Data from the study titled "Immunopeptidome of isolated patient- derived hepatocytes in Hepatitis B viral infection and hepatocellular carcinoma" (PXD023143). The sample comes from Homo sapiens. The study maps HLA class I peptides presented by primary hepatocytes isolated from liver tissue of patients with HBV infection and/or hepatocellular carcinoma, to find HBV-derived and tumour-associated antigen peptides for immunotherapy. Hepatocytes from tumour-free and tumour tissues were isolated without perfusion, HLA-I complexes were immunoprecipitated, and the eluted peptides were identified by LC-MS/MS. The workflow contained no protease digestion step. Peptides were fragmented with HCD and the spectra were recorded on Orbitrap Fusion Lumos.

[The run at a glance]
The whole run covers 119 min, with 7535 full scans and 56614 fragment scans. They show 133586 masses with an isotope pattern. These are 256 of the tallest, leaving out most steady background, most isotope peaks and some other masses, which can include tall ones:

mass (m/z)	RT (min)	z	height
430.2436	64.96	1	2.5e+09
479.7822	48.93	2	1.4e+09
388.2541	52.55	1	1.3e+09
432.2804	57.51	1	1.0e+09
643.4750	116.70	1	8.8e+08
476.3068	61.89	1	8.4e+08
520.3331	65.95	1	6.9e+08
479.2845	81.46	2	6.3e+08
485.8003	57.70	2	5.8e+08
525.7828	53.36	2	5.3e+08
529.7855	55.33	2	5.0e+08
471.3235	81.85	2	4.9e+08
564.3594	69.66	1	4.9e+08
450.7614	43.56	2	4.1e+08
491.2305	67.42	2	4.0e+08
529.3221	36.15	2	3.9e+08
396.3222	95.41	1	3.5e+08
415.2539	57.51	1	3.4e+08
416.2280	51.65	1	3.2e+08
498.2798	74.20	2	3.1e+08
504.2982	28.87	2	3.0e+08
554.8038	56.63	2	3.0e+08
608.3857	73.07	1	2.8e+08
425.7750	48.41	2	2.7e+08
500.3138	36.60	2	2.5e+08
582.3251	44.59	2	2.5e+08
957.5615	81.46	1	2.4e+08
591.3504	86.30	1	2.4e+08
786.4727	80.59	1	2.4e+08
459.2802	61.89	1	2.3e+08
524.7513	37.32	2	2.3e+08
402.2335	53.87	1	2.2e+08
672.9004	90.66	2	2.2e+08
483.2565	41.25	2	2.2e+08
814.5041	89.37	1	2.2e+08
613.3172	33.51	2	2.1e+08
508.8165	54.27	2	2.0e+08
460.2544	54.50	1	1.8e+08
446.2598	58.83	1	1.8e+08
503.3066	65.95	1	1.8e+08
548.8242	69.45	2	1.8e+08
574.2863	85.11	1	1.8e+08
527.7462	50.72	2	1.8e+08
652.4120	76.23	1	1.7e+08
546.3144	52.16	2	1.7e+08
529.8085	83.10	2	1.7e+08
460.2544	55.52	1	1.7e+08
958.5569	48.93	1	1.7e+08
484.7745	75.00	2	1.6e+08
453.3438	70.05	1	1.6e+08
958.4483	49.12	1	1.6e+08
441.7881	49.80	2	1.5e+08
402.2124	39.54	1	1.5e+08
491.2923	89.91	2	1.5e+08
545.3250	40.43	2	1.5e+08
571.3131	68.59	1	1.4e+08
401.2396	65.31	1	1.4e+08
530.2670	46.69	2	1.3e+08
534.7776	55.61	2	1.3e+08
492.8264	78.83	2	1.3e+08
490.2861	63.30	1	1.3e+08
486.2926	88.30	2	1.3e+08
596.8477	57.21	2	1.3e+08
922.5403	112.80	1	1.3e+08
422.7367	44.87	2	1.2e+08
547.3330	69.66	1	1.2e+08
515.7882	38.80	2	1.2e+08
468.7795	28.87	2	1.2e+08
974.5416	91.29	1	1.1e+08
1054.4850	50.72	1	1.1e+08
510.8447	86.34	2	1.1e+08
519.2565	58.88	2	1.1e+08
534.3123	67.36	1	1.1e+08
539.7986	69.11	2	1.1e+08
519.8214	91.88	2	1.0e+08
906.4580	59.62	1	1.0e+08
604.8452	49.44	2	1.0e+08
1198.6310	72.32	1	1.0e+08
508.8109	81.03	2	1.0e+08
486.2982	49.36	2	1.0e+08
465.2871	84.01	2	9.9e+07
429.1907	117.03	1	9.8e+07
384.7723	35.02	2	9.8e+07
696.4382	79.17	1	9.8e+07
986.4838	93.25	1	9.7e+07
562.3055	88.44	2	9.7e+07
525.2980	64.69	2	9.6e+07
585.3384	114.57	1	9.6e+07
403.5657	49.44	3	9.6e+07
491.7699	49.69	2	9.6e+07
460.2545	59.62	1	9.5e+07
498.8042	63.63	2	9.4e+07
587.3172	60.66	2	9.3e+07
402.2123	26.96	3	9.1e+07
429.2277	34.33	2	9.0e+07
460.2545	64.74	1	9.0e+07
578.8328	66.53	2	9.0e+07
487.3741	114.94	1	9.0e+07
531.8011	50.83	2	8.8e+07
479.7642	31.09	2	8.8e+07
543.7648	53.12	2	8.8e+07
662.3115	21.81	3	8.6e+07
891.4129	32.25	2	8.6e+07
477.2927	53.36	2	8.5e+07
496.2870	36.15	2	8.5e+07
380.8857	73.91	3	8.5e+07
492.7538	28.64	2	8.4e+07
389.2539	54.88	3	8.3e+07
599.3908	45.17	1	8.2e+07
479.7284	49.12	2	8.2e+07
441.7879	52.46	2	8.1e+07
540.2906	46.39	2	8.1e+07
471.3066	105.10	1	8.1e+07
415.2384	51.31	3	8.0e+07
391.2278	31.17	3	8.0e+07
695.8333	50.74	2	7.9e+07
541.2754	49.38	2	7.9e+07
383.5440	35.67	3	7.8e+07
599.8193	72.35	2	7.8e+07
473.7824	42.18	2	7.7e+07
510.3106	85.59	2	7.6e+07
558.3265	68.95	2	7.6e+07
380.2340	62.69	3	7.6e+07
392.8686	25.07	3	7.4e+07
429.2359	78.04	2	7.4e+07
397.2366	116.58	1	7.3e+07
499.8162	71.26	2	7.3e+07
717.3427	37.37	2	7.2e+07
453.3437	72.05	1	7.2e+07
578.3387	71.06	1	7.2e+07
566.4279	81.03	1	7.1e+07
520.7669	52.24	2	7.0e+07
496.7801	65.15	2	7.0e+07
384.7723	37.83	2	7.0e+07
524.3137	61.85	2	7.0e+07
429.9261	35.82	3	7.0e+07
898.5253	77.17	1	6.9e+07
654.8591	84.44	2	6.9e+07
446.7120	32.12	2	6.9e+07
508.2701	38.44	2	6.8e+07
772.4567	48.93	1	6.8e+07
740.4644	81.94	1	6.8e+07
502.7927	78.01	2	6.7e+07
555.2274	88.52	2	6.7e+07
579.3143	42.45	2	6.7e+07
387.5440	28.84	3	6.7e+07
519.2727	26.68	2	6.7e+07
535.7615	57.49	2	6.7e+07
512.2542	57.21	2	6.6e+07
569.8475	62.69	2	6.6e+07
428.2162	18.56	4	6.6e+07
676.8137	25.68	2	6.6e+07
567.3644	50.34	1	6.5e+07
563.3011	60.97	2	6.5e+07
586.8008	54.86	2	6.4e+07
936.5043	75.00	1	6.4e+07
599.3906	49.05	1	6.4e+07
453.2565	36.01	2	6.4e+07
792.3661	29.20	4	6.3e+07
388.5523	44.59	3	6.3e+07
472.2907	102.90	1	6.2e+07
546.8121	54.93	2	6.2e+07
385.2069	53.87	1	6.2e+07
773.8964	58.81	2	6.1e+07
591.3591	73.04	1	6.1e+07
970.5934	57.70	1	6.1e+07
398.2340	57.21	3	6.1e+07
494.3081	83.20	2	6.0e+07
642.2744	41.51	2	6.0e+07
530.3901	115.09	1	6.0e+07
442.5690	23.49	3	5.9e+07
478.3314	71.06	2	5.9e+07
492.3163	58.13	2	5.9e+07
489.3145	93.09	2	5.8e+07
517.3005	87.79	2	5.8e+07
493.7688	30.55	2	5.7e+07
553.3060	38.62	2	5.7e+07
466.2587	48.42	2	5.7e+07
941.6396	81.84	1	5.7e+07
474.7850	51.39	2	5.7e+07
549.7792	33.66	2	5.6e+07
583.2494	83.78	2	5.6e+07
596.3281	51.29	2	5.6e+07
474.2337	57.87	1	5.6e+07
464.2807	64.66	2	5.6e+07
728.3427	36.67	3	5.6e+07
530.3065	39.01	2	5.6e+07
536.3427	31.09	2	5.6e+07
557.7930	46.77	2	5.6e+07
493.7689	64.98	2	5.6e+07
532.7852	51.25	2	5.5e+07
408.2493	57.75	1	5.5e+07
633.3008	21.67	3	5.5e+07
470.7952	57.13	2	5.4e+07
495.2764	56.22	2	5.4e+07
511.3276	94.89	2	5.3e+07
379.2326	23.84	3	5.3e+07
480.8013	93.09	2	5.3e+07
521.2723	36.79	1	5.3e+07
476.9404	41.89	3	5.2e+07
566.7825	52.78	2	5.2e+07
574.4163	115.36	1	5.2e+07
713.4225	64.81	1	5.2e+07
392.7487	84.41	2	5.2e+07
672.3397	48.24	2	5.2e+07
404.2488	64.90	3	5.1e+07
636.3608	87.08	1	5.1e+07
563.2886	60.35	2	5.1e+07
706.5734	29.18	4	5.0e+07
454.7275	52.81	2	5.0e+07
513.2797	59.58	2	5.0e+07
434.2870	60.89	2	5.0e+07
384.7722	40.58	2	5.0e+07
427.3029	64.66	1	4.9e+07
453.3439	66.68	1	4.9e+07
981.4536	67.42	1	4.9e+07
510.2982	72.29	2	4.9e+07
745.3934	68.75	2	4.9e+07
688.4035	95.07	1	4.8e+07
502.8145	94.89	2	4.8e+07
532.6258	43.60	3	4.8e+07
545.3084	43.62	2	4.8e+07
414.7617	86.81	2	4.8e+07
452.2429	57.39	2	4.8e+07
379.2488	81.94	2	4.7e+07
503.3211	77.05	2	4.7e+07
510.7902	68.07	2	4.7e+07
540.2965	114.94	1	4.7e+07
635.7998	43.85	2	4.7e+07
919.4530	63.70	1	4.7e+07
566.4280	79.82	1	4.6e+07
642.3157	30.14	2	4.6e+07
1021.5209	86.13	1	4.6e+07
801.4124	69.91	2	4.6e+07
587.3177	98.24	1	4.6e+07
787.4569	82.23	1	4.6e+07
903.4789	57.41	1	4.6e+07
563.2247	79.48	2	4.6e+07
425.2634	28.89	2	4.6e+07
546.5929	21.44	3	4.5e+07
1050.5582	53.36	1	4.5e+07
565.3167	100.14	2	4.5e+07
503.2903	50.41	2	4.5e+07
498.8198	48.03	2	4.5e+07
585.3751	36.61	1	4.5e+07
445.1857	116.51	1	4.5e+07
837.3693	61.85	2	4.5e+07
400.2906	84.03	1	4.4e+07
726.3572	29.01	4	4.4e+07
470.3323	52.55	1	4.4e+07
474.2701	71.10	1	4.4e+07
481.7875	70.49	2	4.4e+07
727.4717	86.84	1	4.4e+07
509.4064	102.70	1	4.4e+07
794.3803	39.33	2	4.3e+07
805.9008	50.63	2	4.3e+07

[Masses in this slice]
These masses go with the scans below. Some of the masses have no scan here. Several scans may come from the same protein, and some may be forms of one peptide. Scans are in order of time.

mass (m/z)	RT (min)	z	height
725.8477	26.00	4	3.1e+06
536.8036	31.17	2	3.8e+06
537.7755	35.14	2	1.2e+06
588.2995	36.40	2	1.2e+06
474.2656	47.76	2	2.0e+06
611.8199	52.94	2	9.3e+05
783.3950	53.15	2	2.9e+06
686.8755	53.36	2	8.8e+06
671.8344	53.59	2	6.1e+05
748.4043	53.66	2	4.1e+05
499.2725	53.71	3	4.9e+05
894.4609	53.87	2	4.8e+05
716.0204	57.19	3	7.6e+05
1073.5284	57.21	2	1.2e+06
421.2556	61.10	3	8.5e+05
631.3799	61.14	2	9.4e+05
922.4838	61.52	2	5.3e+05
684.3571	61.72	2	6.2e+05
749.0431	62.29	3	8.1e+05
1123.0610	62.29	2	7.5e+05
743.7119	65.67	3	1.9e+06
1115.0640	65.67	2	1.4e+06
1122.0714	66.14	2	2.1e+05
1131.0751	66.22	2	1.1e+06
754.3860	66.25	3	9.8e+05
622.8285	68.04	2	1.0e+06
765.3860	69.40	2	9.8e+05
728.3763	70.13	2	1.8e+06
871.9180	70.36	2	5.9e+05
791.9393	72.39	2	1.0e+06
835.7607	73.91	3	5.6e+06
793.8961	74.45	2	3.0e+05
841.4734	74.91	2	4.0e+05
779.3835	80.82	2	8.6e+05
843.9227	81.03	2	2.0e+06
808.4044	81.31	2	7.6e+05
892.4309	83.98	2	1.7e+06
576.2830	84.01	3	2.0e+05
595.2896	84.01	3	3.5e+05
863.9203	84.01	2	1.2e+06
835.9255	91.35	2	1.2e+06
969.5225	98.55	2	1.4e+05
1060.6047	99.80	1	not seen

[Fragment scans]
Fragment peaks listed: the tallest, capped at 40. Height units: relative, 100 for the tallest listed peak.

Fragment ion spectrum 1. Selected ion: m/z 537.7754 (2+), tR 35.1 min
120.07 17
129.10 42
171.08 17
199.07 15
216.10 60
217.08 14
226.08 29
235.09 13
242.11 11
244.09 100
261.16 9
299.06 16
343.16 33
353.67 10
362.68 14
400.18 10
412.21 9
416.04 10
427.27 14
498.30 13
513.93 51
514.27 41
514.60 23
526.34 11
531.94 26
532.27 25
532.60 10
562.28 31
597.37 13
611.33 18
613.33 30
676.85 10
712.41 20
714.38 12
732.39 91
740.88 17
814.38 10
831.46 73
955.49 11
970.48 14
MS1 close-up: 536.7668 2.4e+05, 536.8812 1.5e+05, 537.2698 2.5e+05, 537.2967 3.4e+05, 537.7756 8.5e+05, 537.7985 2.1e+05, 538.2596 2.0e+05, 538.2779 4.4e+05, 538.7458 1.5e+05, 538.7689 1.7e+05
Matched peaks:
120.07  y1
235.09  y2
562.28  y5
732.39  y7
831.46  y8
244.09  b2
343.16  b3
400.18  b4
955.49  b9
217.08  y2-H2O
714.38  y7-H2O
226.08  b2-H2O
216.10  a2
427.27  GLKQ internal
Interpretation: NEVGLKQADT [99%]
Protein: Carbamoyl-phosphate synthase [ammonia], mitochondrial (CPS1, P31327)

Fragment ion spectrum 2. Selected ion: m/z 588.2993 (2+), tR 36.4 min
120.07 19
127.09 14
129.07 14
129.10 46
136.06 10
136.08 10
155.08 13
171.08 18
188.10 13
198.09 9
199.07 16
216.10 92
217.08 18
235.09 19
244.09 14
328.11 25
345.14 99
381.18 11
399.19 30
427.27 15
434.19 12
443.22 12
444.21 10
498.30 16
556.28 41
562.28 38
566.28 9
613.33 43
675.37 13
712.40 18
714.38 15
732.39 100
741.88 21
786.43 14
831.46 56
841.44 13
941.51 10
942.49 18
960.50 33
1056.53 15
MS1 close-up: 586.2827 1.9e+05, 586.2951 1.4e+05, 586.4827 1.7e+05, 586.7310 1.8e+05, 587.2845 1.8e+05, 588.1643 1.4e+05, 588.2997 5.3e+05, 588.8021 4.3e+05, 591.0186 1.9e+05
Compared with scan 1, this peptide measures about 101.05 Da heavier. Shared peaks include scan 1's y1, y2, y5, y7 and y8. Moved by the same mass: that scan's b2 to 345.14 (b3 here), b3 to 444.21 (b4 here), b9 to 1056.53 (b10 here).
Matched peaks:
120.07  y1
235.09  y2
434.19  y4
562.28  y5
675.37  y6
732.39  y7
831.46  y8
960.50  y9
216.10  b2
345.14  b3
444.21  b4
941.51  b9
1056.53  b10
217.08  y2-H2O
714.38  y7-H2O
942.49  y9-H2O
198.09  b2-H2O
199.07  b2-NH3
328.11  b3-NH3
188.10  a2
244.09  NE internal
427.27  GLKQ internal
443.22  KQAD internal
Interpretation: TNEVGLKQADT [99%]
Protein: Carbamoyl-phosphate synthase [ammonia], mitochondrial (CPS1, P31327)

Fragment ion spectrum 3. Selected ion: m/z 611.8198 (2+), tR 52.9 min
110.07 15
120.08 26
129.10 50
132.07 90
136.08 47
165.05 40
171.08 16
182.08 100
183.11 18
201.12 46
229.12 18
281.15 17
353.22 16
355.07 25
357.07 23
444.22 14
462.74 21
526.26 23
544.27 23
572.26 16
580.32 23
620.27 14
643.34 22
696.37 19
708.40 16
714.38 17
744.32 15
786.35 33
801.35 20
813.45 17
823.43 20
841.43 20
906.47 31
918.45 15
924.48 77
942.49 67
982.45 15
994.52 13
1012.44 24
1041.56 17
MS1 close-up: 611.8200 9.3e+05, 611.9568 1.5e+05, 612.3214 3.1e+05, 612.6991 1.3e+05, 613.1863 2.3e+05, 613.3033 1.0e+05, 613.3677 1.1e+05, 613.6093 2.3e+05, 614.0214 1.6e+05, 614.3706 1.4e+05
Matched peaks:
182.08  y1
281.15  y2
994.52  y9
229.12  b2
841.43  b8
942.49  b9
1041.56  b10
708.40  b7-H2O
823.43  b8-H2O
924.48  b9-H2O
462.74  b9-H2O++
201.12  a2
813.45  a8
136.08  imm(Y)
Interpretation: EVGLKQADTVY [90%]
Protein: Carbamoyl-phosphate synthase [ammonia], mitochondrial (CPS1, P31327)

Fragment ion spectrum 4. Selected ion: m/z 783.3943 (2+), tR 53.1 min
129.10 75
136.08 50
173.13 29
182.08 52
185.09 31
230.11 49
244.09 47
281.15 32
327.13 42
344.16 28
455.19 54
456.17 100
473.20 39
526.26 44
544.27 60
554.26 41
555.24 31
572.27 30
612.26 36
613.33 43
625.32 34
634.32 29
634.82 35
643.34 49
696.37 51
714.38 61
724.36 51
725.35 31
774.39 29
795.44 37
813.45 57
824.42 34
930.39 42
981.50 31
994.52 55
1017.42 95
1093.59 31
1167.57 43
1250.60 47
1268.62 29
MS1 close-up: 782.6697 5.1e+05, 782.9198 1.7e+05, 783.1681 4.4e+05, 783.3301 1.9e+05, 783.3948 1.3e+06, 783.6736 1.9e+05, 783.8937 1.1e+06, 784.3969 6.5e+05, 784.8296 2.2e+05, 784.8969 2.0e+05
Compared with scan 3, the neutral mass is about 343.15 Da heavier. Recurring here: scan 3's y1, y2 and y9. Shifted by that mass: scan 3's b2 to 572.27 (b5 here).
Matched peaks:
182.08  y1
281.15  y2
824.42  y7
994.52  y9
1093.59  y10
230.11  b2
344.16  b3
473.20  b4
572.27  b5
327.13  b3-NH3
455.19  b4-H2O
456.17  b4-NH3
554.26  b5-H2O
555.24  b5-NH3
612.26  b6-NH3
724.36  b7-H2O
725.35  b7-NH3
981.50  b9-NH3
1167.57  b11-NH3
1268.62  b12-NH3
634.32  b12-H2O++
634.82  b12-NH3++
544.27  a5
774.39  parent-H2O++
244.09  NE internal
136.08  imm(Y)
Interpretation: QTNEVGLKQADTVY [99%]
Protein: Carbamoyl-phosphate synthase [ammonia], mitochondrial (CPS1, P31327)

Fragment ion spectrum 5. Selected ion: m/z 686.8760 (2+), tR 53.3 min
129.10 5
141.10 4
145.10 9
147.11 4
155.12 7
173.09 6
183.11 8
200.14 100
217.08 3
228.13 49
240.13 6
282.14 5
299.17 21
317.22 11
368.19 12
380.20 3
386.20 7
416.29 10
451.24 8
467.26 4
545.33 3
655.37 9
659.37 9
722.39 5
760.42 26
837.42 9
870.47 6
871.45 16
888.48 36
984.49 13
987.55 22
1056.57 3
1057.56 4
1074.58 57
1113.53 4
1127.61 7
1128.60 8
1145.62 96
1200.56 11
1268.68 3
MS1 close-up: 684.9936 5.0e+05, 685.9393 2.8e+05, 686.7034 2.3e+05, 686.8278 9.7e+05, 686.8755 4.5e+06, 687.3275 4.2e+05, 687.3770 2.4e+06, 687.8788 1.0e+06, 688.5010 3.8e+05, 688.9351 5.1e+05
Matched peaks:
147.11  y1
317.22  y3
416.29  y4
545.33  y5
659.37  y6
760.42  y7
888.48  y8
987.55  y9
1074.58  y10
1145.62  y11
228.13  b2
299.17  b3
386.20  b4
129.10  y1-H2O
870.47  y8-H2O
871.45  y8-NH3
1056.57  y10-H2O
1057.56  y10-NH3
1127.61  y11-H2O
1128.60  y11-NH3
282.14  b3-NH3
368.19  b4-H2O
467.26  b5-H2O
200.14  a2
Interpretation: NIASVQTNEVGLK [99%]
Protein: Carbamoyl-phosphate synthase [ammonia], mitochondrial (CPS1, P31327)

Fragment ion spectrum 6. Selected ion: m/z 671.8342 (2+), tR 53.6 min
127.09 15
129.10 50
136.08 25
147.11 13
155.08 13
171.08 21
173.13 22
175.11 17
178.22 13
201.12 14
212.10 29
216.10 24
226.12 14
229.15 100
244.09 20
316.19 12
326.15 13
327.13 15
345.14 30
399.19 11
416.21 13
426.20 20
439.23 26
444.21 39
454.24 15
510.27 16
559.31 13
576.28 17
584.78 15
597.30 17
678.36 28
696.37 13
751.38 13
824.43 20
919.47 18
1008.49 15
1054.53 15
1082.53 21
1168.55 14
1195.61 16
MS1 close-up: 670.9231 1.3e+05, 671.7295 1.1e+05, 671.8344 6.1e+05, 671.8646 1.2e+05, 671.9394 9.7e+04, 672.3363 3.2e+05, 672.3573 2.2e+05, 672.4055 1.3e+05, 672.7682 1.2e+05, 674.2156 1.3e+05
Matched peaks:
175.11  y2
212.10  b2
326.15  b3
439.23  b4
510.27  b5
597.30  b6
696.37  b7
824.43  b8
1168.55  b11
678.36  b7-H2O
327.13  TNE-H2O internal
345.14  TNE internal
416.21  SVQT internal
444.21  TNEV internal
Interpretation: NPNIASVQTNEVG [99%]
Protein: Carbamoyl-phosphate synthase [ammonia], mitochondrial (CPS1, P31327)

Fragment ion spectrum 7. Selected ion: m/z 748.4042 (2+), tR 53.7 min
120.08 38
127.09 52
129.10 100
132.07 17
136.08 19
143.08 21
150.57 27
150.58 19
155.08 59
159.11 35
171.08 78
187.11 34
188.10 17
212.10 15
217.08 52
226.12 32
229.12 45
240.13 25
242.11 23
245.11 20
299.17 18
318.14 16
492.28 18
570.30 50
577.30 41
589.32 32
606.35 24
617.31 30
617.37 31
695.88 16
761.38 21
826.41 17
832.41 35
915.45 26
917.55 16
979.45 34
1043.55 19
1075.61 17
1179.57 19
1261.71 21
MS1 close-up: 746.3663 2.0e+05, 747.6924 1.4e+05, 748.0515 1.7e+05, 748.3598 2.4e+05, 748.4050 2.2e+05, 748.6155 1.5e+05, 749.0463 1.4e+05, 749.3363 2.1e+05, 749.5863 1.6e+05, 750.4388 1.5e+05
Matched peaks:
577.30  b5
917.55  b8
1075.61  b10
1261.71  b12
695.88  b13++
217.08  y2-H2O
240.13  b2-H2O
136.08  imm(Y)
Interpretation: KEYGVKVLGTSVES [90%]
Protein: Carbamoyl-phosphate synthase [ammonia], mitochondrial (CPS1, P31327)

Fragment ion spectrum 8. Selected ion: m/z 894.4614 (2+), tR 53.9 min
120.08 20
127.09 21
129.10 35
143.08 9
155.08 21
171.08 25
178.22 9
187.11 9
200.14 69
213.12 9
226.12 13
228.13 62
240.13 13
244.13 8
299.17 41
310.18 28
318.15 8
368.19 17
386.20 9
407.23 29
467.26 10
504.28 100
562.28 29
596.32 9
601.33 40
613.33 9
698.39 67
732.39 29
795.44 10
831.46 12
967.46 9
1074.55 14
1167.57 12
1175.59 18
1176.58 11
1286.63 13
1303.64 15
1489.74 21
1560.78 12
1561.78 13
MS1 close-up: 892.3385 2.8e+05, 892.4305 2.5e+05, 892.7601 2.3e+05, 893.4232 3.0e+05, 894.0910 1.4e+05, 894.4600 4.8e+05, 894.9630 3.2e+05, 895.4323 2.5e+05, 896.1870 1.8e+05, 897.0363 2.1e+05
Compared with scan 5, this peptide measures about 415.17 Da heavier. Shared peaks include scan 5's b2, b3 and b4. Shifted by that mass: scan 5's y1 to 562.28 (y5 here), y3 to 732.39 (y7 here), y4 to 831.46 (y8 here), y6 to 1074.55 (y10 here), y7 to 1175.59 (y11 here).
Matched peaks:
562.28  y5
732.39  y7
831.46  y8
1074.55  y10
1175.59  y11
1303.64  y12
1489.74  y14
1560.78  y15
228.13  b2
299.17  b3
386.20  b4
613.33  b6
407.23  y8-H2O++
1286.63  y12-NH3
368.19  b4-H2O
467.26  b5-H2O
200.14  a2
187.11  SV internal
1561.78  y15 iso1
Interpretation: NIASVQTNEVGLKQADT [99%]
Protein: Carbamoyl-phosphate synthase [ammonia], mitochondrial (CPS1, P31327)

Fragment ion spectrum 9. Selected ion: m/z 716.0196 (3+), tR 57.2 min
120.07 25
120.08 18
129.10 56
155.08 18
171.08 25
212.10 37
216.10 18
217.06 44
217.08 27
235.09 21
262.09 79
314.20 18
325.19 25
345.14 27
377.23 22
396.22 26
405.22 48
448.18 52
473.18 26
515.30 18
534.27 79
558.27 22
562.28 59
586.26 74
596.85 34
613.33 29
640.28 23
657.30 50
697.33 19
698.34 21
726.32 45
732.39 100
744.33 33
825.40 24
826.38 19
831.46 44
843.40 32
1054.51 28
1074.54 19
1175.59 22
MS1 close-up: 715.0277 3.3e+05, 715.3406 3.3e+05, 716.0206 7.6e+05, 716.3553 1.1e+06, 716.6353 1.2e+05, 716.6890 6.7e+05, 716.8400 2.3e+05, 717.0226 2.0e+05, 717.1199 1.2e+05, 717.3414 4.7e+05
Compared with scan 8, the neutral mass is about 358.13 Da heavier. Recurring here: that scan's y5, y7, y8, y10 and y11. Moved by the same mass: scan 8's b2 to 586.26 (b5 here), b3 to 657.30 (b6 here), b4 to 744.33 (b7 here).
Matched peaks:
120.07  y1
235.09  y2
562.28  y5
732.39  y7
831.46  y8
1074.54  y10
1175.59  y11
262.09  b2
473.18  b4
586.26  b5
657.30  b6
744.33  b7
843.40  b8
217.08  y2-H2O
640.28  b6-NH3
726.32  b7-H2O
825.40  b8-H2O
826.38  b8-NH3
558.27  a5
212.10  NP internal
216.10  TN internal
325.19  PNI internal
345.14  TNE internal
396.22  PNIA internal
Interpretation: M(ox)NPNIASVQTNEVGLKQADT [99%]
Protein: Carbamoyl-phosphate synthase [ammonia], mitochondrial (CPS1, P31327)

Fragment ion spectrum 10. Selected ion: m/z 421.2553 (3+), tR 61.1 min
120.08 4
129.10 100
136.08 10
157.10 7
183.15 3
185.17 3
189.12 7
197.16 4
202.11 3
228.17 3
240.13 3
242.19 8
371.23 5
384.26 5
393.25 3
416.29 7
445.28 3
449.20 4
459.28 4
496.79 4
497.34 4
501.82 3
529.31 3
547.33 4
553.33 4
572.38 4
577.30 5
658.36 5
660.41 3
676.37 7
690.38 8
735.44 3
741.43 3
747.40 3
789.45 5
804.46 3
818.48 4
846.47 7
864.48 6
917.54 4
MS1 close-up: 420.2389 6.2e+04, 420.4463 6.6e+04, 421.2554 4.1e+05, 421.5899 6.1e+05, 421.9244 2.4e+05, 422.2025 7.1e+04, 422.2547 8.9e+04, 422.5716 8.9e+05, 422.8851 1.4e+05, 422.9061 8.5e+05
Matched peaks:
189.12  y2
416.29  y4
572.38  y6
735.44  y7
864.48  y8
496.79  y9++
553.33  y10++
157.10  b2
690.38  b6
747.40  b7
846.47  b8
129.10  a2
242.19  a3
818.48  a8
228.17  VK internal
371.23  LKE internal
384.26  GVKV internal
449.20  EYGV internal
136.08  imm(Y)
Interpretation: GVLKEYGVKVLG [99%]
Protein: Carbamoyl-phosphate synthase [ammonia], mitochondrial (CPS1, P31327)

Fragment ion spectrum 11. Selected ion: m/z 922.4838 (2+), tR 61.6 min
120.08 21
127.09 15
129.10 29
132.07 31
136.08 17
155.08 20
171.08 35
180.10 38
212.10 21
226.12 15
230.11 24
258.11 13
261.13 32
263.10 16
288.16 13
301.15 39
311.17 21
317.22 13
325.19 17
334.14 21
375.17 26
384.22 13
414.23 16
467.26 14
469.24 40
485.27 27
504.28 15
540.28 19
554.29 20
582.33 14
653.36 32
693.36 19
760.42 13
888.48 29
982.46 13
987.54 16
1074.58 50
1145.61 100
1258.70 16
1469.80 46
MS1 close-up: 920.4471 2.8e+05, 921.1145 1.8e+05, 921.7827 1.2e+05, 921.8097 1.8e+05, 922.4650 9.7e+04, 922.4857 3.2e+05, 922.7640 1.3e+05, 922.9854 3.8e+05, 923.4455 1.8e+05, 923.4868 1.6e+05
Compared with scan 5, this peptide measures about 471.22 Da heavier. Recurring here: scan 5's y3, y7, y8, y9, y10 and y11.
Matched peaks:
317.22  y3
760.42  y7
888.48  y8
987.54  y9
1074.58  y10
1145.61  y11
1258.70  y12
1469.80  y14
261.13  b2
375.17  b3
129.10  y1-H2O
485.27  y9-H2O++
311.17  b3-CH4SO
325.19  PNI internal
582.33  PNIASV internal
Interpretation: LM(ox)NPNIASVQTNEVGLK [99%]
Protein: Carbamoyl-phosphate synthase [ammonia], mitochondrial (CPS1, P31327)

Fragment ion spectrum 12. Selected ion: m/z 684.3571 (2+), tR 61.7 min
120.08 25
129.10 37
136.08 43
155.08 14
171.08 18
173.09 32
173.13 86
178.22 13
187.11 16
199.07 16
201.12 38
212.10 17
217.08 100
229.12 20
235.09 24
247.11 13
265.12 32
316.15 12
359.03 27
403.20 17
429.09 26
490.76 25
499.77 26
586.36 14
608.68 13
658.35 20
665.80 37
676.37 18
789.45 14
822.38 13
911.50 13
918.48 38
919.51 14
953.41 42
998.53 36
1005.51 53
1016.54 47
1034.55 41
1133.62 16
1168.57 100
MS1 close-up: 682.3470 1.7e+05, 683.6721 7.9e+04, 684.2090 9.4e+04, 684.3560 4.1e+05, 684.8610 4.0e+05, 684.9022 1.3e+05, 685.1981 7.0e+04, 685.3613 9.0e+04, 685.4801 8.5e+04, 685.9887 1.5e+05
Matched peaks:
235.09  y2
919.51  y9
676.37  b6
789.45  b7
1034.55  b10
1133.62  b11
217.08  y2-H2O
316.15  y3-H2O
658.35  b6-H2O
1016.54  b10-H2O
265.12  a2
136.08  imm(Y)
Interpretation: EYGVKVLGTSVES [90%]
Protein: Carbamoyl-phosphate synthase [ammonia], mitochondrial (CPS1, P31327)

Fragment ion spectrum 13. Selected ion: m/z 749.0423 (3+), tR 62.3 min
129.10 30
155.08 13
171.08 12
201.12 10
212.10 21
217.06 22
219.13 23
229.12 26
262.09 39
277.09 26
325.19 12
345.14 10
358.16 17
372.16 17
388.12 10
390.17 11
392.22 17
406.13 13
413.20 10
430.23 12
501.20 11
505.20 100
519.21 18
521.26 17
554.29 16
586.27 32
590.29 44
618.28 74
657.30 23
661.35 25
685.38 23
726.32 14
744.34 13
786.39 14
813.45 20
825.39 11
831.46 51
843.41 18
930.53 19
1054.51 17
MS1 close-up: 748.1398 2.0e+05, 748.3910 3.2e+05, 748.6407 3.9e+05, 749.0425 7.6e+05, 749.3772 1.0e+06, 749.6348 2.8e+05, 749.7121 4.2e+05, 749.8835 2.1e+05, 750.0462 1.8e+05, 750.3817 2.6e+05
Relative to scan 9, the neutral mass is about 99.07 Da heavier. Recurring here: that scan's b2, b5, b6, b7 and b8. Shifted by that mass: that scan's y1 to 219.13 (y2 here), y5 to 661.35 (y6 here), y7 to 831.46 (y8 here), y8 to 930.53 (y9 here).
Matched peaks:
219.13  y2
661.35  y6
831.46  y8
930.53  y9
262.09  b2
586.27  b5
657.30  b6
744.34  b7
843.41  b8
201.12  y2-H2O
813.45  y8-H2O
726.32  b7-H2O
825.39  b8-H2O
325.19  PNI internal
345.14  TNE internal
Interpretation: M(ox)NPNIASVQTNEVGLKQADTV [90%]
Protein: Carbamoyl-phosphate synthase [ammonia], mitochondrial (CPS1, P31327)

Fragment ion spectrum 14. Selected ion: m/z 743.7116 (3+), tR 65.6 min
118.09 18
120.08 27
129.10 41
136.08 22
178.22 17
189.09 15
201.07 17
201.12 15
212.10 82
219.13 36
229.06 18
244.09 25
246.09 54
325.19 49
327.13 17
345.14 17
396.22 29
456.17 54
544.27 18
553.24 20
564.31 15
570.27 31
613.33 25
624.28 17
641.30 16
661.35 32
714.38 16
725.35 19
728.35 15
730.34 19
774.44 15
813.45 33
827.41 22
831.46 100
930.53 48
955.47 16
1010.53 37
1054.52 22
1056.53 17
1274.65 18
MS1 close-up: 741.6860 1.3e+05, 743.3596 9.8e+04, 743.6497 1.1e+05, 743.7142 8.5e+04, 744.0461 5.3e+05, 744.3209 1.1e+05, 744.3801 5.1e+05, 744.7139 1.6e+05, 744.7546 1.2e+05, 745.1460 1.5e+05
Compared with scan 13, the neutral mass is about 15.99 Da lighter. The peaks in common include that scan's y2, y6, y8 and y9. Moved by the same mass: that scan's b2 to 246.09, b5 to 570.27, b6 to 641.30, b7 to 728.35, b8 to 827.41.
Matched peaks:
118.09  y1
219.13  y2
661.35  y6
774.44  y7
831.46  y8
930.53  y9
1274.65  y12
246.09  b2
570.27  b5
641.30  b6
728.35  b7
827.41  b8
955.47  b9
201.12  y2-H2O
813.45  y8-H2O
229.06  b2-NH3
553.24  b5-NH3
624.28  b6-NH3
212.10  NP internal
244.09  NE internal
325.19  PNI internal
327.13  TNE-H2O internal
345.14  TNE internal
396.22  PNIA internal
Interpretation: MNPNIASVQTNEVGLKQADTV [99%]
Protein: Carbamoyl-phosphate synthase [ammonia], mitochondrial (CPS1, P31327)

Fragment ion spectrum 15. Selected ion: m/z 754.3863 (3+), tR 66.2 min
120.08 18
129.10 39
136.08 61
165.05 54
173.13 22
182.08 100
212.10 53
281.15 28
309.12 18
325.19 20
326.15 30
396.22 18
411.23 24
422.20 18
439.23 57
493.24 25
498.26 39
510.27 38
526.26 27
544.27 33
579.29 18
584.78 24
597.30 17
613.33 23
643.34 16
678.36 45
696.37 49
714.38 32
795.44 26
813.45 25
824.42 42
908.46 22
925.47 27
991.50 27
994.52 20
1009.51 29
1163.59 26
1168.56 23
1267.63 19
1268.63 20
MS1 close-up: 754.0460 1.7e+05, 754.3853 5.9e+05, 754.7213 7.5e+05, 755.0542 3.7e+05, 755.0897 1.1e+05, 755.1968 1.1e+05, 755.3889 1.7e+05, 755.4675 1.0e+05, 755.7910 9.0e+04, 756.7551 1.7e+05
Compared with scan 4, this peptide measures about 695.36 Da heavier. Shared peaks include scan 4's y1, y2 and y9. Moved by the same mass: that scan's b2 to 925.47 (b9 here), b4 to 1168.56 (b11 here), b5 to 1267.63 (b12 here).
Matched peaks:
182.08  y1
281.15  y2
994.52  y9
212.10  b2
326.15  b3
439.23  b4
510.27  b5
597.30  b6
696.37  b7
824.42  b8
925.47  b9
1168.56  b11
1267.63  b12
309.12  b3-NH3
422.20  b4-NH3
493.24  b5-NH3
579.29  b6-H2O
678.36  b7-H2O
411.23  a4
325.19  PNI internal
396.22  PNIA internal
136.08  imm(Y)
1268.63  b12 iso1
Interpretation: NPNIASVQTNEVGLKQADTVY [99%]
Protein: Carbamoyl-phosphate synthase [ammonia], mitochondrial (CPS1, P31327)

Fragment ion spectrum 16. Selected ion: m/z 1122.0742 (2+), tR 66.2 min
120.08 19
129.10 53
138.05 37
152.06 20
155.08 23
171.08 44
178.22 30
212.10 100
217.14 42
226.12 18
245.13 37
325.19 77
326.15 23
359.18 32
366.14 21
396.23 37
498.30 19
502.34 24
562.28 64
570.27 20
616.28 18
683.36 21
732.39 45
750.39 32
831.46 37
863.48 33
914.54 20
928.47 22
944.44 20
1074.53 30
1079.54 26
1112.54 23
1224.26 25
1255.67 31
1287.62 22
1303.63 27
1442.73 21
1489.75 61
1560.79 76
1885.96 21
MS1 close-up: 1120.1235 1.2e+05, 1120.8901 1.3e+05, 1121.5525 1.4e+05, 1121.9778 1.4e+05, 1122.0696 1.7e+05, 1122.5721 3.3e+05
Against scan 8, the neutral mass is about 455.23 Da heavier. Shared peaks include that scan's y5, y7, y8, y10, y14 and y15. Moved by the same mass: that scan's b2 to 683.36 (b6 here).
Matched peaks:
562.28  y5
732.39  y7
831.46  y8
1074.53  y10
1489.75  y14
1560.79  y15
245.13  b2
359.18  b3
570.27  b5
683.36  b6
217.14  a2
325.19  PNI internal
326.15  NPN internal
396.23  PNIA internal
Interpretation: LMNPNIASVQTNEVGLKQADT [99%]
Protein: Carbamoyl-phosphate synthase [ammonia], mitochondrial (CPS1, P31327)

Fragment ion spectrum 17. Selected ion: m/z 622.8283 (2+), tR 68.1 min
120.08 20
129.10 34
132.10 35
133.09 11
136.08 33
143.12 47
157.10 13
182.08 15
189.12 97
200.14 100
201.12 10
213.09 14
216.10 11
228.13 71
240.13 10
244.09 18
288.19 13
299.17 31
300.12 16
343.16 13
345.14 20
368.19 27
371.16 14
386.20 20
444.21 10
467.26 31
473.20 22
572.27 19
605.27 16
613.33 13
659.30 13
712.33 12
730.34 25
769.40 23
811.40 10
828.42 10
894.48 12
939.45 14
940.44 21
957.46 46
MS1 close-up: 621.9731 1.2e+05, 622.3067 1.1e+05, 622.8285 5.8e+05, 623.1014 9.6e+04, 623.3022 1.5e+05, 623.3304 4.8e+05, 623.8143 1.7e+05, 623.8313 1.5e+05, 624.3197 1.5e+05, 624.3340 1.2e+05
Against scan 5, this peptide measures about 128.10 Da lighter. The peaks in common include that scan's b2, b3 and b4. Moved by the same mass: scan 5's y3 to 189.12 (y2 here), y4 to 288.19 (y3 here).
Matched peaks:
132.10  y1
189.12  y2
288.19  y3
228.13  b2
299.17  b3
386.20  b4
613.33  b6
828.42  b8
957.46  b9
368.19  b4-H2O
467.26  b5-H2O
811.40  b8-NH3
939.45  b9-H2O
940.44  b9-NH3
200.14  a2
129.10  VG-CO internal
157.10  VG internal
216.10  TN internal
244.09  NE internal
343.16  NEV internal
345.14  TNE internal
444.21  TNEV internal
473.20  QTNE internal
Interpretation: NIASVQTNEVGL [99%]
Protein: Carbamoyl-phosphate synthase [ammonia], mitochondrial (CPS1, P31327)

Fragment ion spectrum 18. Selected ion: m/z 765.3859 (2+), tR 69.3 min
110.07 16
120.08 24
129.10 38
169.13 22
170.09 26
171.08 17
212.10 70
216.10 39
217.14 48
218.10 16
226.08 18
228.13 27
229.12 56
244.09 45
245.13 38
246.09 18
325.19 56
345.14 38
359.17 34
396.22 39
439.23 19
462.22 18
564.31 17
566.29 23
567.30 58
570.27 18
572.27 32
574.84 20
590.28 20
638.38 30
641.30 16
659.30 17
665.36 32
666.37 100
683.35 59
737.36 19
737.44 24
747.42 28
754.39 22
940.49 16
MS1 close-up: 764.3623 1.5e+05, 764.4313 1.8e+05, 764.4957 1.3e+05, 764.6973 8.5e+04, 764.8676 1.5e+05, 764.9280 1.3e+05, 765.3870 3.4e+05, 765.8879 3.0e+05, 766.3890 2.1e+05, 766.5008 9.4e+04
Against scan 16, this peptide measures about 713.38 Da lighter. Shared peaks include scan 16's b2, b3, b5 and b6.
Matched peaks:
462.22  y4
590.28  y5
245.13  b2
359.17  b3
570.27  b5
683.35  b6
754.39  b7
940.49  b9
229.12  y2-H2O
572.27  y5-H2O
737.36  b7-NH3
217.14  a2
325.19  PNI internal
345.14  TNE internal
396.22  PNIA internal
439.23  NPNI internal
Interpretation: LMNPNIASVQTNEV [99%]
Protein: Carbamoyl-phosphate synthase [ammonia], mitochondrial (CPS1, P31327)

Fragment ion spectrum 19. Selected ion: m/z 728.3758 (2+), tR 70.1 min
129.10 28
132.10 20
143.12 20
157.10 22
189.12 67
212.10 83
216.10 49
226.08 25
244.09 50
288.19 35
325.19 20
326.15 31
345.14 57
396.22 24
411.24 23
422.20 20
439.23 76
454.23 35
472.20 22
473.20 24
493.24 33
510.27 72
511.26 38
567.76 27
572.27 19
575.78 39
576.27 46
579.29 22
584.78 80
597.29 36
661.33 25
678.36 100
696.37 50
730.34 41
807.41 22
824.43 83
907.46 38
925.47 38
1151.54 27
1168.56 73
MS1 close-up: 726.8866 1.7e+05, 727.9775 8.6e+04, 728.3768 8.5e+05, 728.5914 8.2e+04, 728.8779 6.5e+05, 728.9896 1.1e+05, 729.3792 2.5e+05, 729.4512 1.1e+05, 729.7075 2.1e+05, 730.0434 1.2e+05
Compared with scan 6, this peptide measures about 113.08 Da heavier. The peaks in common include scan 6's b2, b3, b4, b5, b6, b7, b8 and b11. Moved by the same mass: scan 6's y2 to 288.19 (y3 here).
Matched peaks:
132.10  y1
189.12  y2
288.19  y3
212.10  b2
326.15  b3
439.23  b4
510.27  b5
597.29  b6
696.37  b7
824.43  b8
925.47  b9
1168.56  b11
422.20  b4-NH3
493.24  b5-NH3
579.29  b6-H2O
678.36  b7-H2O
907.46  b9-H2O
1151.54  b11-NH3
411.24  a4
129.10  VG-CO internal
157.10  VG internal
216.10  TN internal
226.08  NE-H2O internal
244.09  NE internal
325.19  PNI internal
345.14  TNE internal
396.22  PNIA internal
473.20  QTNE internal
Interpretation: NPNIASVQTNEVGL [99%]
Protein: Carbamoyl-phosphate synthase [ammonia], mitochondrial (CPS1, P31327)

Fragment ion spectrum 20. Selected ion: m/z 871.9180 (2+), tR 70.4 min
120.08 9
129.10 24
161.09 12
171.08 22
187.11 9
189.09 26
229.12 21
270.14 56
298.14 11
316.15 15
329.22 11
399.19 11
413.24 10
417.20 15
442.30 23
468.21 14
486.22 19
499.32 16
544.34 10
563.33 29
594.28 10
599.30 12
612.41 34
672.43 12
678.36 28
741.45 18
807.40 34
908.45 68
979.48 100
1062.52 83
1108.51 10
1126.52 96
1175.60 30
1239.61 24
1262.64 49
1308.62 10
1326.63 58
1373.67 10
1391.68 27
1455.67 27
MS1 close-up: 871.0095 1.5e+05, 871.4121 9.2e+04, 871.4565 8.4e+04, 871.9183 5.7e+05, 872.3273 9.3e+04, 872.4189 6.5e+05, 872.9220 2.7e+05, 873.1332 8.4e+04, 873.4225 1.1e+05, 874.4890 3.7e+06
Matched peaks:
563.33  y4
678.36  y5
807.40  y6
908.45  y7
979.48  y8
1126.52  y9
1239.61  y10
1326.63  y11
1455.67  y12
189.09  b2
417.20  b4
1062.52  y9-CH4SO
1108.51  y9-H2O
1175.60  y10-CH4SO
1262.64  y11-CH4SO
1308.62  y11-H2O
1391.68  y12-CH4SO
171.08  b2-H2O
270.14  b3-H2O
399.19  b4-H2O
486.22  b5-H2O
599.30  b6-H2O
161.09  a2
187.11  SV internal
229.12  VE internal
298.14  SVE-H2O internal
316.15  SVE internal
120.08  imm(F)
Interpretation: TSVESIM(ox)ATEDRQLF [99%]
Protein: Carbamoyl-phosphate synthase [ammonia], mitochondrial (CPS1, P31327)

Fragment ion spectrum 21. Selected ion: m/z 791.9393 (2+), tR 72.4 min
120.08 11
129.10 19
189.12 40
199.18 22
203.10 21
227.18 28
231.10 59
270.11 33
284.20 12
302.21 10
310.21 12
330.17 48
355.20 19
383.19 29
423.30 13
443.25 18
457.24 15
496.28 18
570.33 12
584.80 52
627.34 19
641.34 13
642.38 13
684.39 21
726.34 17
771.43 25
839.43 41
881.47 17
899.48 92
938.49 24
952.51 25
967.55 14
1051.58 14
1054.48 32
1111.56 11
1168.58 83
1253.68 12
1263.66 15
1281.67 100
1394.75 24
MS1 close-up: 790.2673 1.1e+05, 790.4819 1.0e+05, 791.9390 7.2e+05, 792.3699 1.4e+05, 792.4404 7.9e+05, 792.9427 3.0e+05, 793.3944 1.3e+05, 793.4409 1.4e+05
Matched peaks:
189.12  y2
302.21  y3
684.39  y7
231.10  b2
330.17  b3
443.25  b4
642.38  b6
771.43  b7
899.48  b8
1111.56  b10
1168.58  b11
584.80  b11++
1281.67  b12
641.34  b12++
1394.75  b13
284.20  y3-H2O
881.47  b8-H2O
1263.66  b12-H2O
203.10  a2
199.18  LI-CO internal
227.18  LI internal
270.11  PDG internal
383.19  PDGL internal
457.24  KAEQ internal
496.28  PDGLI internal
Interpretation: TEVIKAEQPDGLILG [99%]
Protein: Carbamoyl-phosphate synthase [ammonia], mitochondrial (CPS1, P31327)

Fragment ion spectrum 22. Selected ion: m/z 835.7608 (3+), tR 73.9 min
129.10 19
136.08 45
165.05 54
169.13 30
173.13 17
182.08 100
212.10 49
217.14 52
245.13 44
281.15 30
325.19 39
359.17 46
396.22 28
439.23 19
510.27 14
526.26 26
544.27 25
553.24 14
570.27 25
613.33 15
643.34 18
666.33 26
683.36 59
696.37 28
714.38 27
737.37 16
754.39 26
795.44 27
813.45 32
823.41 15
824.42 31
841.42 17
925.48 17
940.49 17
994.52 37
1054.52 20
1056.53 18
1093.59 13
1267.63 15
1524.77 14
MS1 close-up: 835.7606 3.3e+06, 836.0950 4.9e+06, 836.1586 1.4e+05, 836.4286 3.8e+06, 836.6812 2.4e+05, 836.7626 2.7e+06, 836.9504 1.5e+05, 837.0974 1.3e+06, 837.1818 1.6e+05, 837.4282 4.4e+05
Against scan 15, the neutral mass is about 244.12 Da heavier. Recurring here: scan 15's y1, y2 and y9. Shifted by that mass: that scan's b3 to 570.27 (b5 here), b4 to 683.36 (b6 here), b5 to 754.39 (b7 here), b6 to 841.42 (b8 here), b7 to 940.49 (b9 here).
Matched peaks:
182.08  y1
281.15  y2
824.42  y7
994.52  y9
1093.59  y10
245.13  b2
359.17  b3
570.27  b5
683.36  b6
754.39  b7
841.42  b8
940.49  b9
553.24  b5-NH3
666.33  b6-NH3
737.37  b7-NH3
823.41  b8-H2O
217.14  a2
212.10  NP internal
325.19  PNI internal
396.22  PNIA internal
439.23  NPNI internal
136.08  imm(Y)
Interpretation: LMNPNIASVQTNEVGLKQADTVY [99%]
Protein: Carbamoyl-phosphate synthase [ammonia], mitochondrial (CPS1, P31327)

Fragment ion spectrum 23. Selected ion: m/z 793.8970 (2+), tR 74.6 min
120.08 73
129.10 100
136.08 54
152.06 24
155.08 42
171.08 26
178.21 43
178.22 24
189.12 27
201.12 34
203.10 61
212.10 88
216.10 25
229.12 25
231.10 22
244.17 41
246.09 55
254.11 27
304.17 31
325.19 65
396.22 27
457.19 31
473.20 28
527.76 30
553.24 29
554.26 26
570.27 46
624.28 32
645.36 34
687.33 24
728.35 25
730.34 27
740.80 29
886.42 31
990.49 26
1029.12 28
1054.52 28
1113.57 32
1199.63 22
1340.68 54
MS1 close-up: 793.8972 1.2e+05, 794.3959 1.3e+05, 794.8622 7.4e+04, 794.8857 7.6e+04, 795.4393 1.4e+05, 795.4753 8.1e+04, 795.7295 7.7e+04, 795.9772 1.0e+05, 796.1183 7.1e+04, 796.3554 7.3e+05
Against scan 19, this peptide measures about 131.04 Da heavier. Recurring here: that scan's y2. Moved by the same mass: scan 19's b3 to 457.19 (b4 here), b4 to 570.27 (b5 here), b6 to 728.35 (b7 here).
Matched peaks:
189.12  y2
246.09  b2
457.19  b4
570.27  b5
728.35  b7
1113.57  y11-NH3
553.24  b5-NH3
624.28  b6-NH3
Interpretation: MNPNIASVQTNEVGL [90%]
Protein: Carbamoyl-phosphate synthase [ammonia], mitochondrial (CPS1, P31327)

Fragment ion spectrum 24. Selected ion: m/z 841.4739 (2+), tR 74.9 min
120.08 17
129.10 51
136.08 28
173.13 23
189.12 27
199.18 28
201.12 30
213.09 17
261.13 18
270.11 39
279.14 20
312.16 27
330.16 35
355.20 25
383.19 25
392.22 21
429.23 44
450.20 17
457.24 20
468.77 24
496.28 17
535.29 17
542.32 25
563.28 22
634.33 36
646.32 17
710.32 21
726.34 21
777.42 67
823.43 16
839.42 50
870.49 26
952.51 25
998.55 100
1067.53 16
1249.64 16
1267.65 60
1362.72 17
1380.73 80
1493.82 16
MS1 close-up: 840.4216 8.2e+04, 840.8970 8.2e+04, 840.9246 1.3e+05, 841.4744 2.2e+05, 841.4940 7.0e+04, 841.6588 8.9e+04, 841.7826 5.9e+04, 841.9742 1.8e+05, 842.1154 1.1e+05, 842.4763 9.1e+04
Compared with scan 21, this peptide measures about 99.07 Da heavier. Recurring here: that scan's y2. Moved by the same mass: that scan's b2 to 330.16 (b3 here), b3 to 429.23 (b4 here), b4 to 542.32 (b5 here), b7 to 870.49 (b8 here), b8 to 998.55 (b9 here).
Matched peaks:
189.12  y2
201.12  b2
330.16  b3
429.23  b4
542.32  b5
870.49  b8
998.55  b9
1267.65  b12
634.33  b12++
1380.73  b13
1493.82  b14
312.16  b3-H2O
1249.64  b12-H2O
1362.72  b13-H2O
173.13  a2
213.09  PD internal
270.11  PDG internal
383.19  PDGL internal
457.24  KAEQ internal
496.28  PDGLI internal
Interpretation: VTEVIKAEQPDGLILG [99%]
Protein: Carbamoyl-phosphate synthase [ammonia], mitochondrial (CPS1, P31327)

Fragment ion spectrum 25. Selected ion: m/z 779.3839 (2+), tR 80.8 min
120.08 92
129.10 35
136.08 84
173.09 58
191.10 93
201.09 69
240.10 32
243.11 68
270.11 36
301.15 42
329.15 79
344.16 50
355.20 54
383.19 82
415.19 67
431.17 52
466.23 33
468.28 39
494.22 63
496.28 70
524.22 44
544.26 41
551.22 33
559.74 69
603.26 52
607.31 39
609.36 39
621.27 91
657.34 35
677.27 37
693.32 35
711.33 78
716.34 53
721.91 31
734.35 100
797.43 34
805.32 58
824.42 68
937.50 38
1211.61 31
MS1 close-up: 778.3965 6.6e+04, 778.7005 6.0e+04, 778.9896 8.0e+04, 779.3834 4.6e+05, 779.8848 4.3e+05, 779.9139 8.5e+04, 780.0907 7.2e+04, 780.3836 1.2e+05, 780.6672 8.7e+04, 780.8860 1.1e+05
Matched peaks:
191.10  y2
621.27  y7
734.35  y8
201.09  b2
329.15  b3
711.33  b7
824.42  b8
937.50  b9
415.19  y5-H2O
603.26  y7-H2O
716.34  y8-H2O
1211.61  y13-H2O
693.32  b7-H2O
173.09  a2
301.15  a3
243.11  GGQ internal
270.11  PDG internal
344.16  GGQT internal
383.19  PDGL internal
496.28  PDGLI internal
609.36  PDGLIL internal
Interpretation: AEQPDGLILGMGGQTA [90%]
Protein: Carbamoyl-phosphate synthase [ammonia], mitochondrial (CPS1, P31327)

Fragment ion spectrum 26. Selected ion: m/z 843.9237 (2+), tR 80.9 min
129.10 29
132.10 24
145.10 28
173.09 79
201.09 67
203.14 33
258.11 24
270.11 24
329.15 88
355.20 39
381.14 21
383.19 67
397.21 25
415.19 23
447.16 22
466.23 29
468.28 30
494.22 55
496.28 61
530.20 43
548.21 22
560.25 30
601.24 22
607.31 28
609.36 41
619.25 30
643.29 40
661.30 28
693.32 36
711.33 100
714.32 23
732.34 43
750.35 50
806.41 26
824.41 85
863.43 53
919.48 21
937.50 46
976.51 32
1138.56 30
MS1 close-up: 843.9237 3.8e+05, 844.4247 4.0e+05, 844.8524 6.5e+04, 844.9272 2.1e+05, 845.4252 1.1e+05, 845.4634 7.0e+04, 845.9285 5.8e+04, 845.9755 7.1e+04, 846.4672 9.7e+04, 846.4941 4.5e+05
Compared with scan 25, the neutral mass is about 129.08 Da heavier. Recurring here: scan 25's b2, b3, b7, b8 and b9. Shifted by that mass: scan 25's y7 to 750.35 (y8 here), y8 to 863.43 (y9 here).
Matched peaks:
132.10  y1
203.14  y2
693.32  y7
750.35  y8
863.43  y9
976.51  y10
201.09  b2
329.15  b3
711.33  b7
824.41  b8
937.50  b9
732.34  y8-H2O
806.41  b8-H2O
919.48  b9-H2O
173.09  a2
258.11  EQ internal
270.11  PDG internal
383.19  PDGL internal
496.28  PDGLI internal
609.36  PDGLIL internal
Interpretation: AEQPDGLILGM(ox)GGQTAL [99%]
Protein: Carbamoyl-phosphate synthase [ammonia], mitochondrial (CPS1, P31327)

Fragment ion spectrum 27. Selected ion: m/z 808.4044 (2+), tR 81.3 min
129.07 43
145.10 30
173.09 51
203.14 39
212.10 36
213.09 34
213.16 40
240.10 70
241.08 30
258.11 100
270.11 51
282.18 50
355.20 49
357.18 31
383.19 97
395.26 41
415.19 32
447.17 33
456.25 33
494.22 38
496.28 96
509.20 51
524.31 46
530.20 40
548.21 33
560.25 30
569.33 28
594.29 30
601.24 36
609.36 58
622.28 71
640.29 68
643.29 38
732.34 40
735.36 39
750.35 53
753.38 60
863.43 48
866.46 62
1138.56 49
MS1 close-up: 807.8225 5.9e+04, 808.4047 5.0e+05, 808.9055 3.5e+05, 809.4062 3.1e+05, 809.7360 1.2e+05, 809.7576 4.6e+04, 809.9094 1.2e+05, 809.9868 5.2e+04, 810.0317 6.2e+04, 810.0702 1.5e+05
Against scan 26, this peptide measures about 71.04 Da lighter. The peaks in common include scan 26's y2, y8 and y9. Shifted by that mass: that scan's b3 to 258.11 (b2 here), b7 to 640.29 (b6 here), b8 to 753.38 (b7 here), b9 to 866.46 (b8 here).
Matched peaks:
203.14  y2
750.35  y8
863.43  y9
258.11  b2
640.29  b6
753.38  b7
866.46  b8
732.34  y8-H2O
240.10  b2-H2O
241.08  b2-NH3
509.20  b5-H2O
622.28  b6-H2O
735.36  b7-H2O
270.11  PDG internal
383.19  PDGL internal
496.28  PDGLI internal
609.36  PDGLIL internal
Interpretation: EQPDGLILGM(ox)GGQTAL [90%]
Protein: Carbamoyl-phosphate synthase [ammonia], mitochondrial (CPS1, P31327)

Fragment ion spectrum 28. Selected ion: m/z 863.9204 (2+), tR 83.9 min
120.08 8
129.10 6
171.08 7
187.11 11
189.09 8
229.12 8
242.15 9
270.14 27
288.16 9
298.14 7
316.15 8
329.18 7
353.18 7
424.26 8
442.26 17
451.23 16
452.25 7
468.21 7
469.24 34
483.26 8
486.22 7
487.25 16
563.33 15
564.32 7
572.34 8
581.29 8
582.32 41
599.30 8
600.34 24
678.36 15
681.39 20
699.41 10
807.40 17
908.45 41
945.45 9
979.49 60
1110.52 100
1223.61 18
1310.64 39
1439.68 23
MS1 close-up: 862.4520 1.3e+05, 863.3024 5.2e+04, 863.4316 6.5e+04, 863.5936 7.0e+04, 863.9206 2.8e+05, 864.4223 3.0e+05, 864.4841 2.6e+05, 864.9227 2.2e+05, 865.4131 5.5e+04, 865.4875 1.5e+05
Compared with scan 20, this peptide measures about 16.00 Da lighter. The peaks in common include that scan's b2, y4, y5, y6, y7 and y8. Shifted by that mass: scan 20's y9 to 1110.52, y10 to 1223.61, y11 to 1310.64, y12 to 1439.68.
Matched peaks:
563.33  y4
678.36  y5
807.40  y6
908.45  y7
979.49  y8
1110.52  y9
1223.61  y10
1310.64  y11
1439.68  y12
189.09  b2
288.16  b3
171.08  b2-H2O
270.14  b3-H2O
486.22  b5-H2O
599.30  b6-H2O
187.11  SV internal
229.12  VE internal
242.15  QL internal
298.14  SVE-H2O internal
316.15  SVE internal
120.08  imm(F)
Interpretation: TSVESIMATEDRQLF [99%]
Protein: Carbamoyl-phosphate synthase [ammonia], mitochondrial (CPS1, P31327)

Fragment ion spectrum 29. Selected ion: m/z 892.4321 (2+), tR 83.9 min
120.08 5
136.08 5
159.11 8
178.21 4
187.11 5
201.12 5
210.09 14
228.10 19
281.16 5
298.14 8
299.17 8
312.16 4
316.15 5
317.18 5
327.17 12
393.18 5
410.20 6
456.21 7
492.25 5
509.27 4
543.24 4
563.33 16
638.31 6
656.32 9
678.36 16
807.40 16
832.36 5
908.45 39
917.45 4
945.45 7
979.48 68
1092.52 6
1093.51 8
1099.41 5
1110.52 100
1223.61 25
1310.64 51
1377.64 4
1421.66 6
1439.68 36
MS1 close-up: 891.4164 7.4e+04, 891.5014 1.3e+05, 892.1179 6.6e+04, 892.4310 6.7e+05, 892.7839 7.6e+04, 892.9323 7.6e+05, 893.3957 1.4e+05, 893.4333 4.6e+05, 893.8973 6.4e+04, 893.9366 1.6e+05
Compared with scan 28, this peptide measures about 57.02 Da heavier. The peaks in common include scan 28's y5, y6, y7, y8, y9, y10, y11 and y12.
Matched peaks:
563.33  y4
678.36  y5
807.40  y6
908.45  y7
979.48  y8
1110.52  y9
1223.61  y10
1310.64  y11
1439.68  y12
1377.64  b13
1092.52  y9-H2O
1093.51  y9-NH3
228.10  b3-H2O
327.17  b4-H2O
456.21  b5-H2O
543.24  b6-H2O
656.32  b7-H2O
159.11  SV-CO internal
187.11  SV internal
201.12  SI internal
298.14  SVE-H2O internal
316.15  SVE internal
120.08  imm(F)
Interpretation: GTSVESIMATEDRQLF [99%]
Protein: Carbamoyl-phosphate synthase [ammonia], mitochondrial (CPS1, P31327)

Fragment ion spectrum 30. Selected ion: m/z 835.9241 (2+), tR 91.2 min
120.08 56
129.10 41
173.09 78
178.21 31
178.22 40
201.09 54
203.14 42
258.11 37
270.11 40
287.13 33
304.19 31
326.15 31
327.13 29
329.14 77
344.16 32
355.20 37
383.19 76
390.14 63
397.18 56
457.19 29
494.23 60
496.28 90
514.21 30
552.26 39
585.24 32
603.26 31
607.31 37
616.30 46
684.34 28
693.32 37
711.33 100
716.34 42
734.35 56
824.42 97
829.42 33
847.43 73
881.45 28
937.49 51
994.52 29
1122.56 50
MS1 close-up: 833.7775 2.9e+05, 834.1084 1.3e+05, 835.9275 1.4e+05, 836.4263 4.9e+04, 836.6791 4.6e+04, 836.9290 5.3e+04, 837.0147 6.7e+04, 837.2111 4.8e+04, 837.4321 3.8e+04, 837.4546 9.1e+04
Compared with scan 26, the neutral mass is about 16.00 Da lighter. Recurring here: scan 26's b2, b3, b7, b8, b9 and y2. Moved by the same mass: that scan's y8 to 734.35, y9 to 847.43.
Matched peaks:
203.14  y2
304.19  y3
734.35  y8
847.43  y9
201.09  b2
329.14  b3
711.33  b7
824.42  b8
937.49  b9
994.52  b10
716.34  y8-H2O
829.42  y9-H2O
693.32  b7-H2O
173.09  a2
258.11  EQ internal
270.11  PDG internal
287.13  GQT internal
344.16  GGQT internal
383.19  PDGL internal
496.28  PDGLI internal
Interpretation: AEQPDGLILGMGGQTAL [99%]
Protein: Carbamoyl-phosphate synthase [ammonia], mitochondrial (CPS1, P31327)

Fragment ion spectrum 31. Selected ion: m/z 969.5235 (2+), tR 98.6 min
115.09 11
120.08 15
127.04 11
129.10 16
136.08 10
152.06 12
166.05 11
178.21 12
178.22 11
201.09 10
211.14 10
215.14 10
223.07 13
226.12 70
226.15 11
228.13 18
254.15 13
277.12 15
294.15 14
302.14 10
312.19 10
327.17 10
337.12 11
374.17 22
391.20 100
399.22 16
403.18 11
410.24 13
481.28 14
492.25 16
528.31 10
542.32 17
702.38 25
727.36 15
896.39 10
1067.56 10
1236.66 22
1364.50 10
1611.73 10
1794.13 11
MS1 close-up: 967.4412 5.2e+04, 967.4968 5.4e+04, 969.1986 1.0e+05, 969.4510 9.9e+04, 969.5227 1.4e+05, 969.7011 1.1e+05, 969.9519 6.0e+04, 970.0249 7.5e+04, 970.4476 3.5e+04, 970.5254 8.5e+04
Matched peaks:
294.15  y2
391.20  y3
492.25  y4
702.38  y6
1236.66  b11
277.12  y2-NH3
374.17  y3-NH3
410.24  b4-NH3
481.28  b5-NH3
211.14  LP internal
215.14  IT internal
226.12  PQ internal
312.19  PIT internal
327.17  TPQ internal
120.08  imm(F)
136.08  imm(Y)
Interpretation: GLKQADTVYFLPITPQF [90%]
Protein: Carbamoyl-phosphate synthase [ammonia], mitochondrial (CPS1, P31327)

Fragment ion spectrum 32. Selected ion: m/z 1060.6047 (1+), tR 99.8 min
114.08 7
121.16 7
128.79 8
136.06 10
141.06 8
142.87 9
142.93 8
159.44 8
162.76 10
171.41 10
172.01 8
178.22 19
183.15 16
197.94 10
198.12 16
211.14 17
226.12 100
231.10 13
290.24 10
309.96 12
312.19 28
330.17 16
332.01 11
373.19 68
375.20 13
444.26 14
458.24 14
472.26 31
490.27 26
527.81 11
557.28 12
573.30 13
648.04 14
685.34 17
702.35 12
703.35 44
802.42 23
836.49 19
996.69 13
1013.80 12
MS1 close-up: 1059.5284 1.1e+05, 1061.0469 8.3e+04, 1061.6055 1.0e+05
Matched peaks:
226.12  b2
373.19  b3
472.26  b4
573.30  b5
702.35  b6
198.12  a2
444.26  a4
330.17  VTE internal
375.20  QFV internal
Interpretation: PQFVTEVIK [99%]
Protein: Carbamoyl-phosphate synthase [ammonia], mitochondrial (CPS1, P31327)

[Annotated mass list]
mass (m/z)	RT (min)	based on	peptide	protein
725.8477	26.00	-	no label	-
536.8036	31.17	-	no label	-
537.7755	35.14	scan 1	NEVGLKQADT	CPS1
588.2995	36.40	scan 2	TNEVGLKQADT	CPS1
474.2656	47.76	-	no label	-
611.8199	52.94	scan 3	EVGLKQADTVY	CPS1
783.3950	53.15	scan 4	QTNEVGLKQADTVY	CPS1
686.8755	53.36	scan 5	NIASVQTNEVGLK	CPS1
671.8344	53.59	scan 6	NPNIASVQTNEVG	CPS1
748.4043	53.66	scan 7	KEYGVKVLGTSVES	CPS1
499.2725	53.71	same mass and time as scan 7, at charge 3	KEYGVKVLGTSVES	CPS1
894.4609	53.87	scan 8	NIASVQTNEVGLKQADT	CPS1
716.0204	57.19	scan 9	M(ox)NPNIASVQTNEVGLKQADT	CPS1
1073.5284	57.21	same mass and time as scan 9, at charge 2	M(ox)NPNIASVQTNEVGLKQADT	CPS1
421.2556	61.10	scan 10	GVLKEYGVKVLG	CPS1
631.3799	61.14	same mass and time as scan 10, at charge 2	GVLKEYGVKVLG	CPS1
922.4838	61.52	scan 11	LM(ox)NPNIASVQTNEVGLK	CPS1
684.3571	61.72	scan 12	EYGVKVLGTSVES	CPS1
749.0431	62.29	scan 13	M(ox)NPNIASVQTNEVGLKQADTV	CPS1
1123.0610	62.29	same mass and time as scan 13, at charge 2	M(ox)NPNIASVQTNEVGLKQADTV	CPS1
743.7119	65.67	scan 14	MNPNIASVQTNEVGLKQADTV	CPS1
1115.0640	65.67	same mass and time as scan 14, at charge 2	MNPNIASVQTNEVGLKQADTV	CPS1
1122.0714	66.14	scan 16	LMNPNIASVQTNEVGLKQADT	CPS1
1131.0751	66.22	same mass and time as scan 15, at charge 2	NPNIASVQTNEVGLKQADTVY	CPS1
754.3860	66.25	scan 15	NPNIASVQTNEVGLKQADTVY	CPS1
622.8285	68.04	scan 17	NIASVQTNEVGL	CPS1
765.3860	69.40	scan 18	LMNPNIASVQTNEV	CPS1
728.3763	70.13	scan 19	NPNIASVQTNEVGL	CPS1
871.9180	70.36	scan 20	TSVESIM(ox)ATEDRQLF	CPS1
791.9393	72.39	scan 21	TEVIKAEQPDGLILG	CPS1
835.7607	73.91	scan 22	LMNPNIASVQTNEVGLKQADTVY	CPS1
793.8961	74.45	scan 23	MNPNIASVQTNEVGL	CPS1
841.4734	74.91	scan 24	VTEVIKAEQPDGLILG	CPS1
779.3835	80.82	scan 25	AEQPDGLILGMGGQTA	CPS1
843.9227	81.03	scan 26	AEQPDGLILGM(ox)GGQTAL	CPS1
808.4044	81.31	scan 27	EQPDGLILGM(ox)GGQTAL	CPS1
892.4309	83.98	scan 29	GTSVESIMATEDRQLF	CPS1
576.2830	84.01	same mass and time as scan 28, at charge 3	TSVESIMATEDRQLF	CPS1
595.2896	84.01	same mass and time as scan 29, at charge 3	GTSVESIMATEDRQLF	CPS1
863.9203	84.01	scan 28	TSVESIMATEDRQLF	CPS1
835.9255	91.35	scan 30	AEQPDGLILGMGGQTAL	CPS1
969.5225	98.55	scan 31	GLKQADTVYFLPITPQF	CPS1
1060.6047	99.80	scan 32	PQFVTEVIK	CPS1

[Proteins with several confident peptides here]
- Scans 1, 2, 3, 4, 5, 6, 7, 8, 9, 10, 11, 12, 13, 14, 15, 16, 17, 18, 19, 20, 21, 22, 23, 24, 25, 26, 27, 28, 29, 30, 31 and 32: 29 peptides of Carbamoyl-phosphate synthase [ammonia], mitochondrial (CPS1, P31327). These scans cover residues 461-514 and 524-550 of its 1500 residues.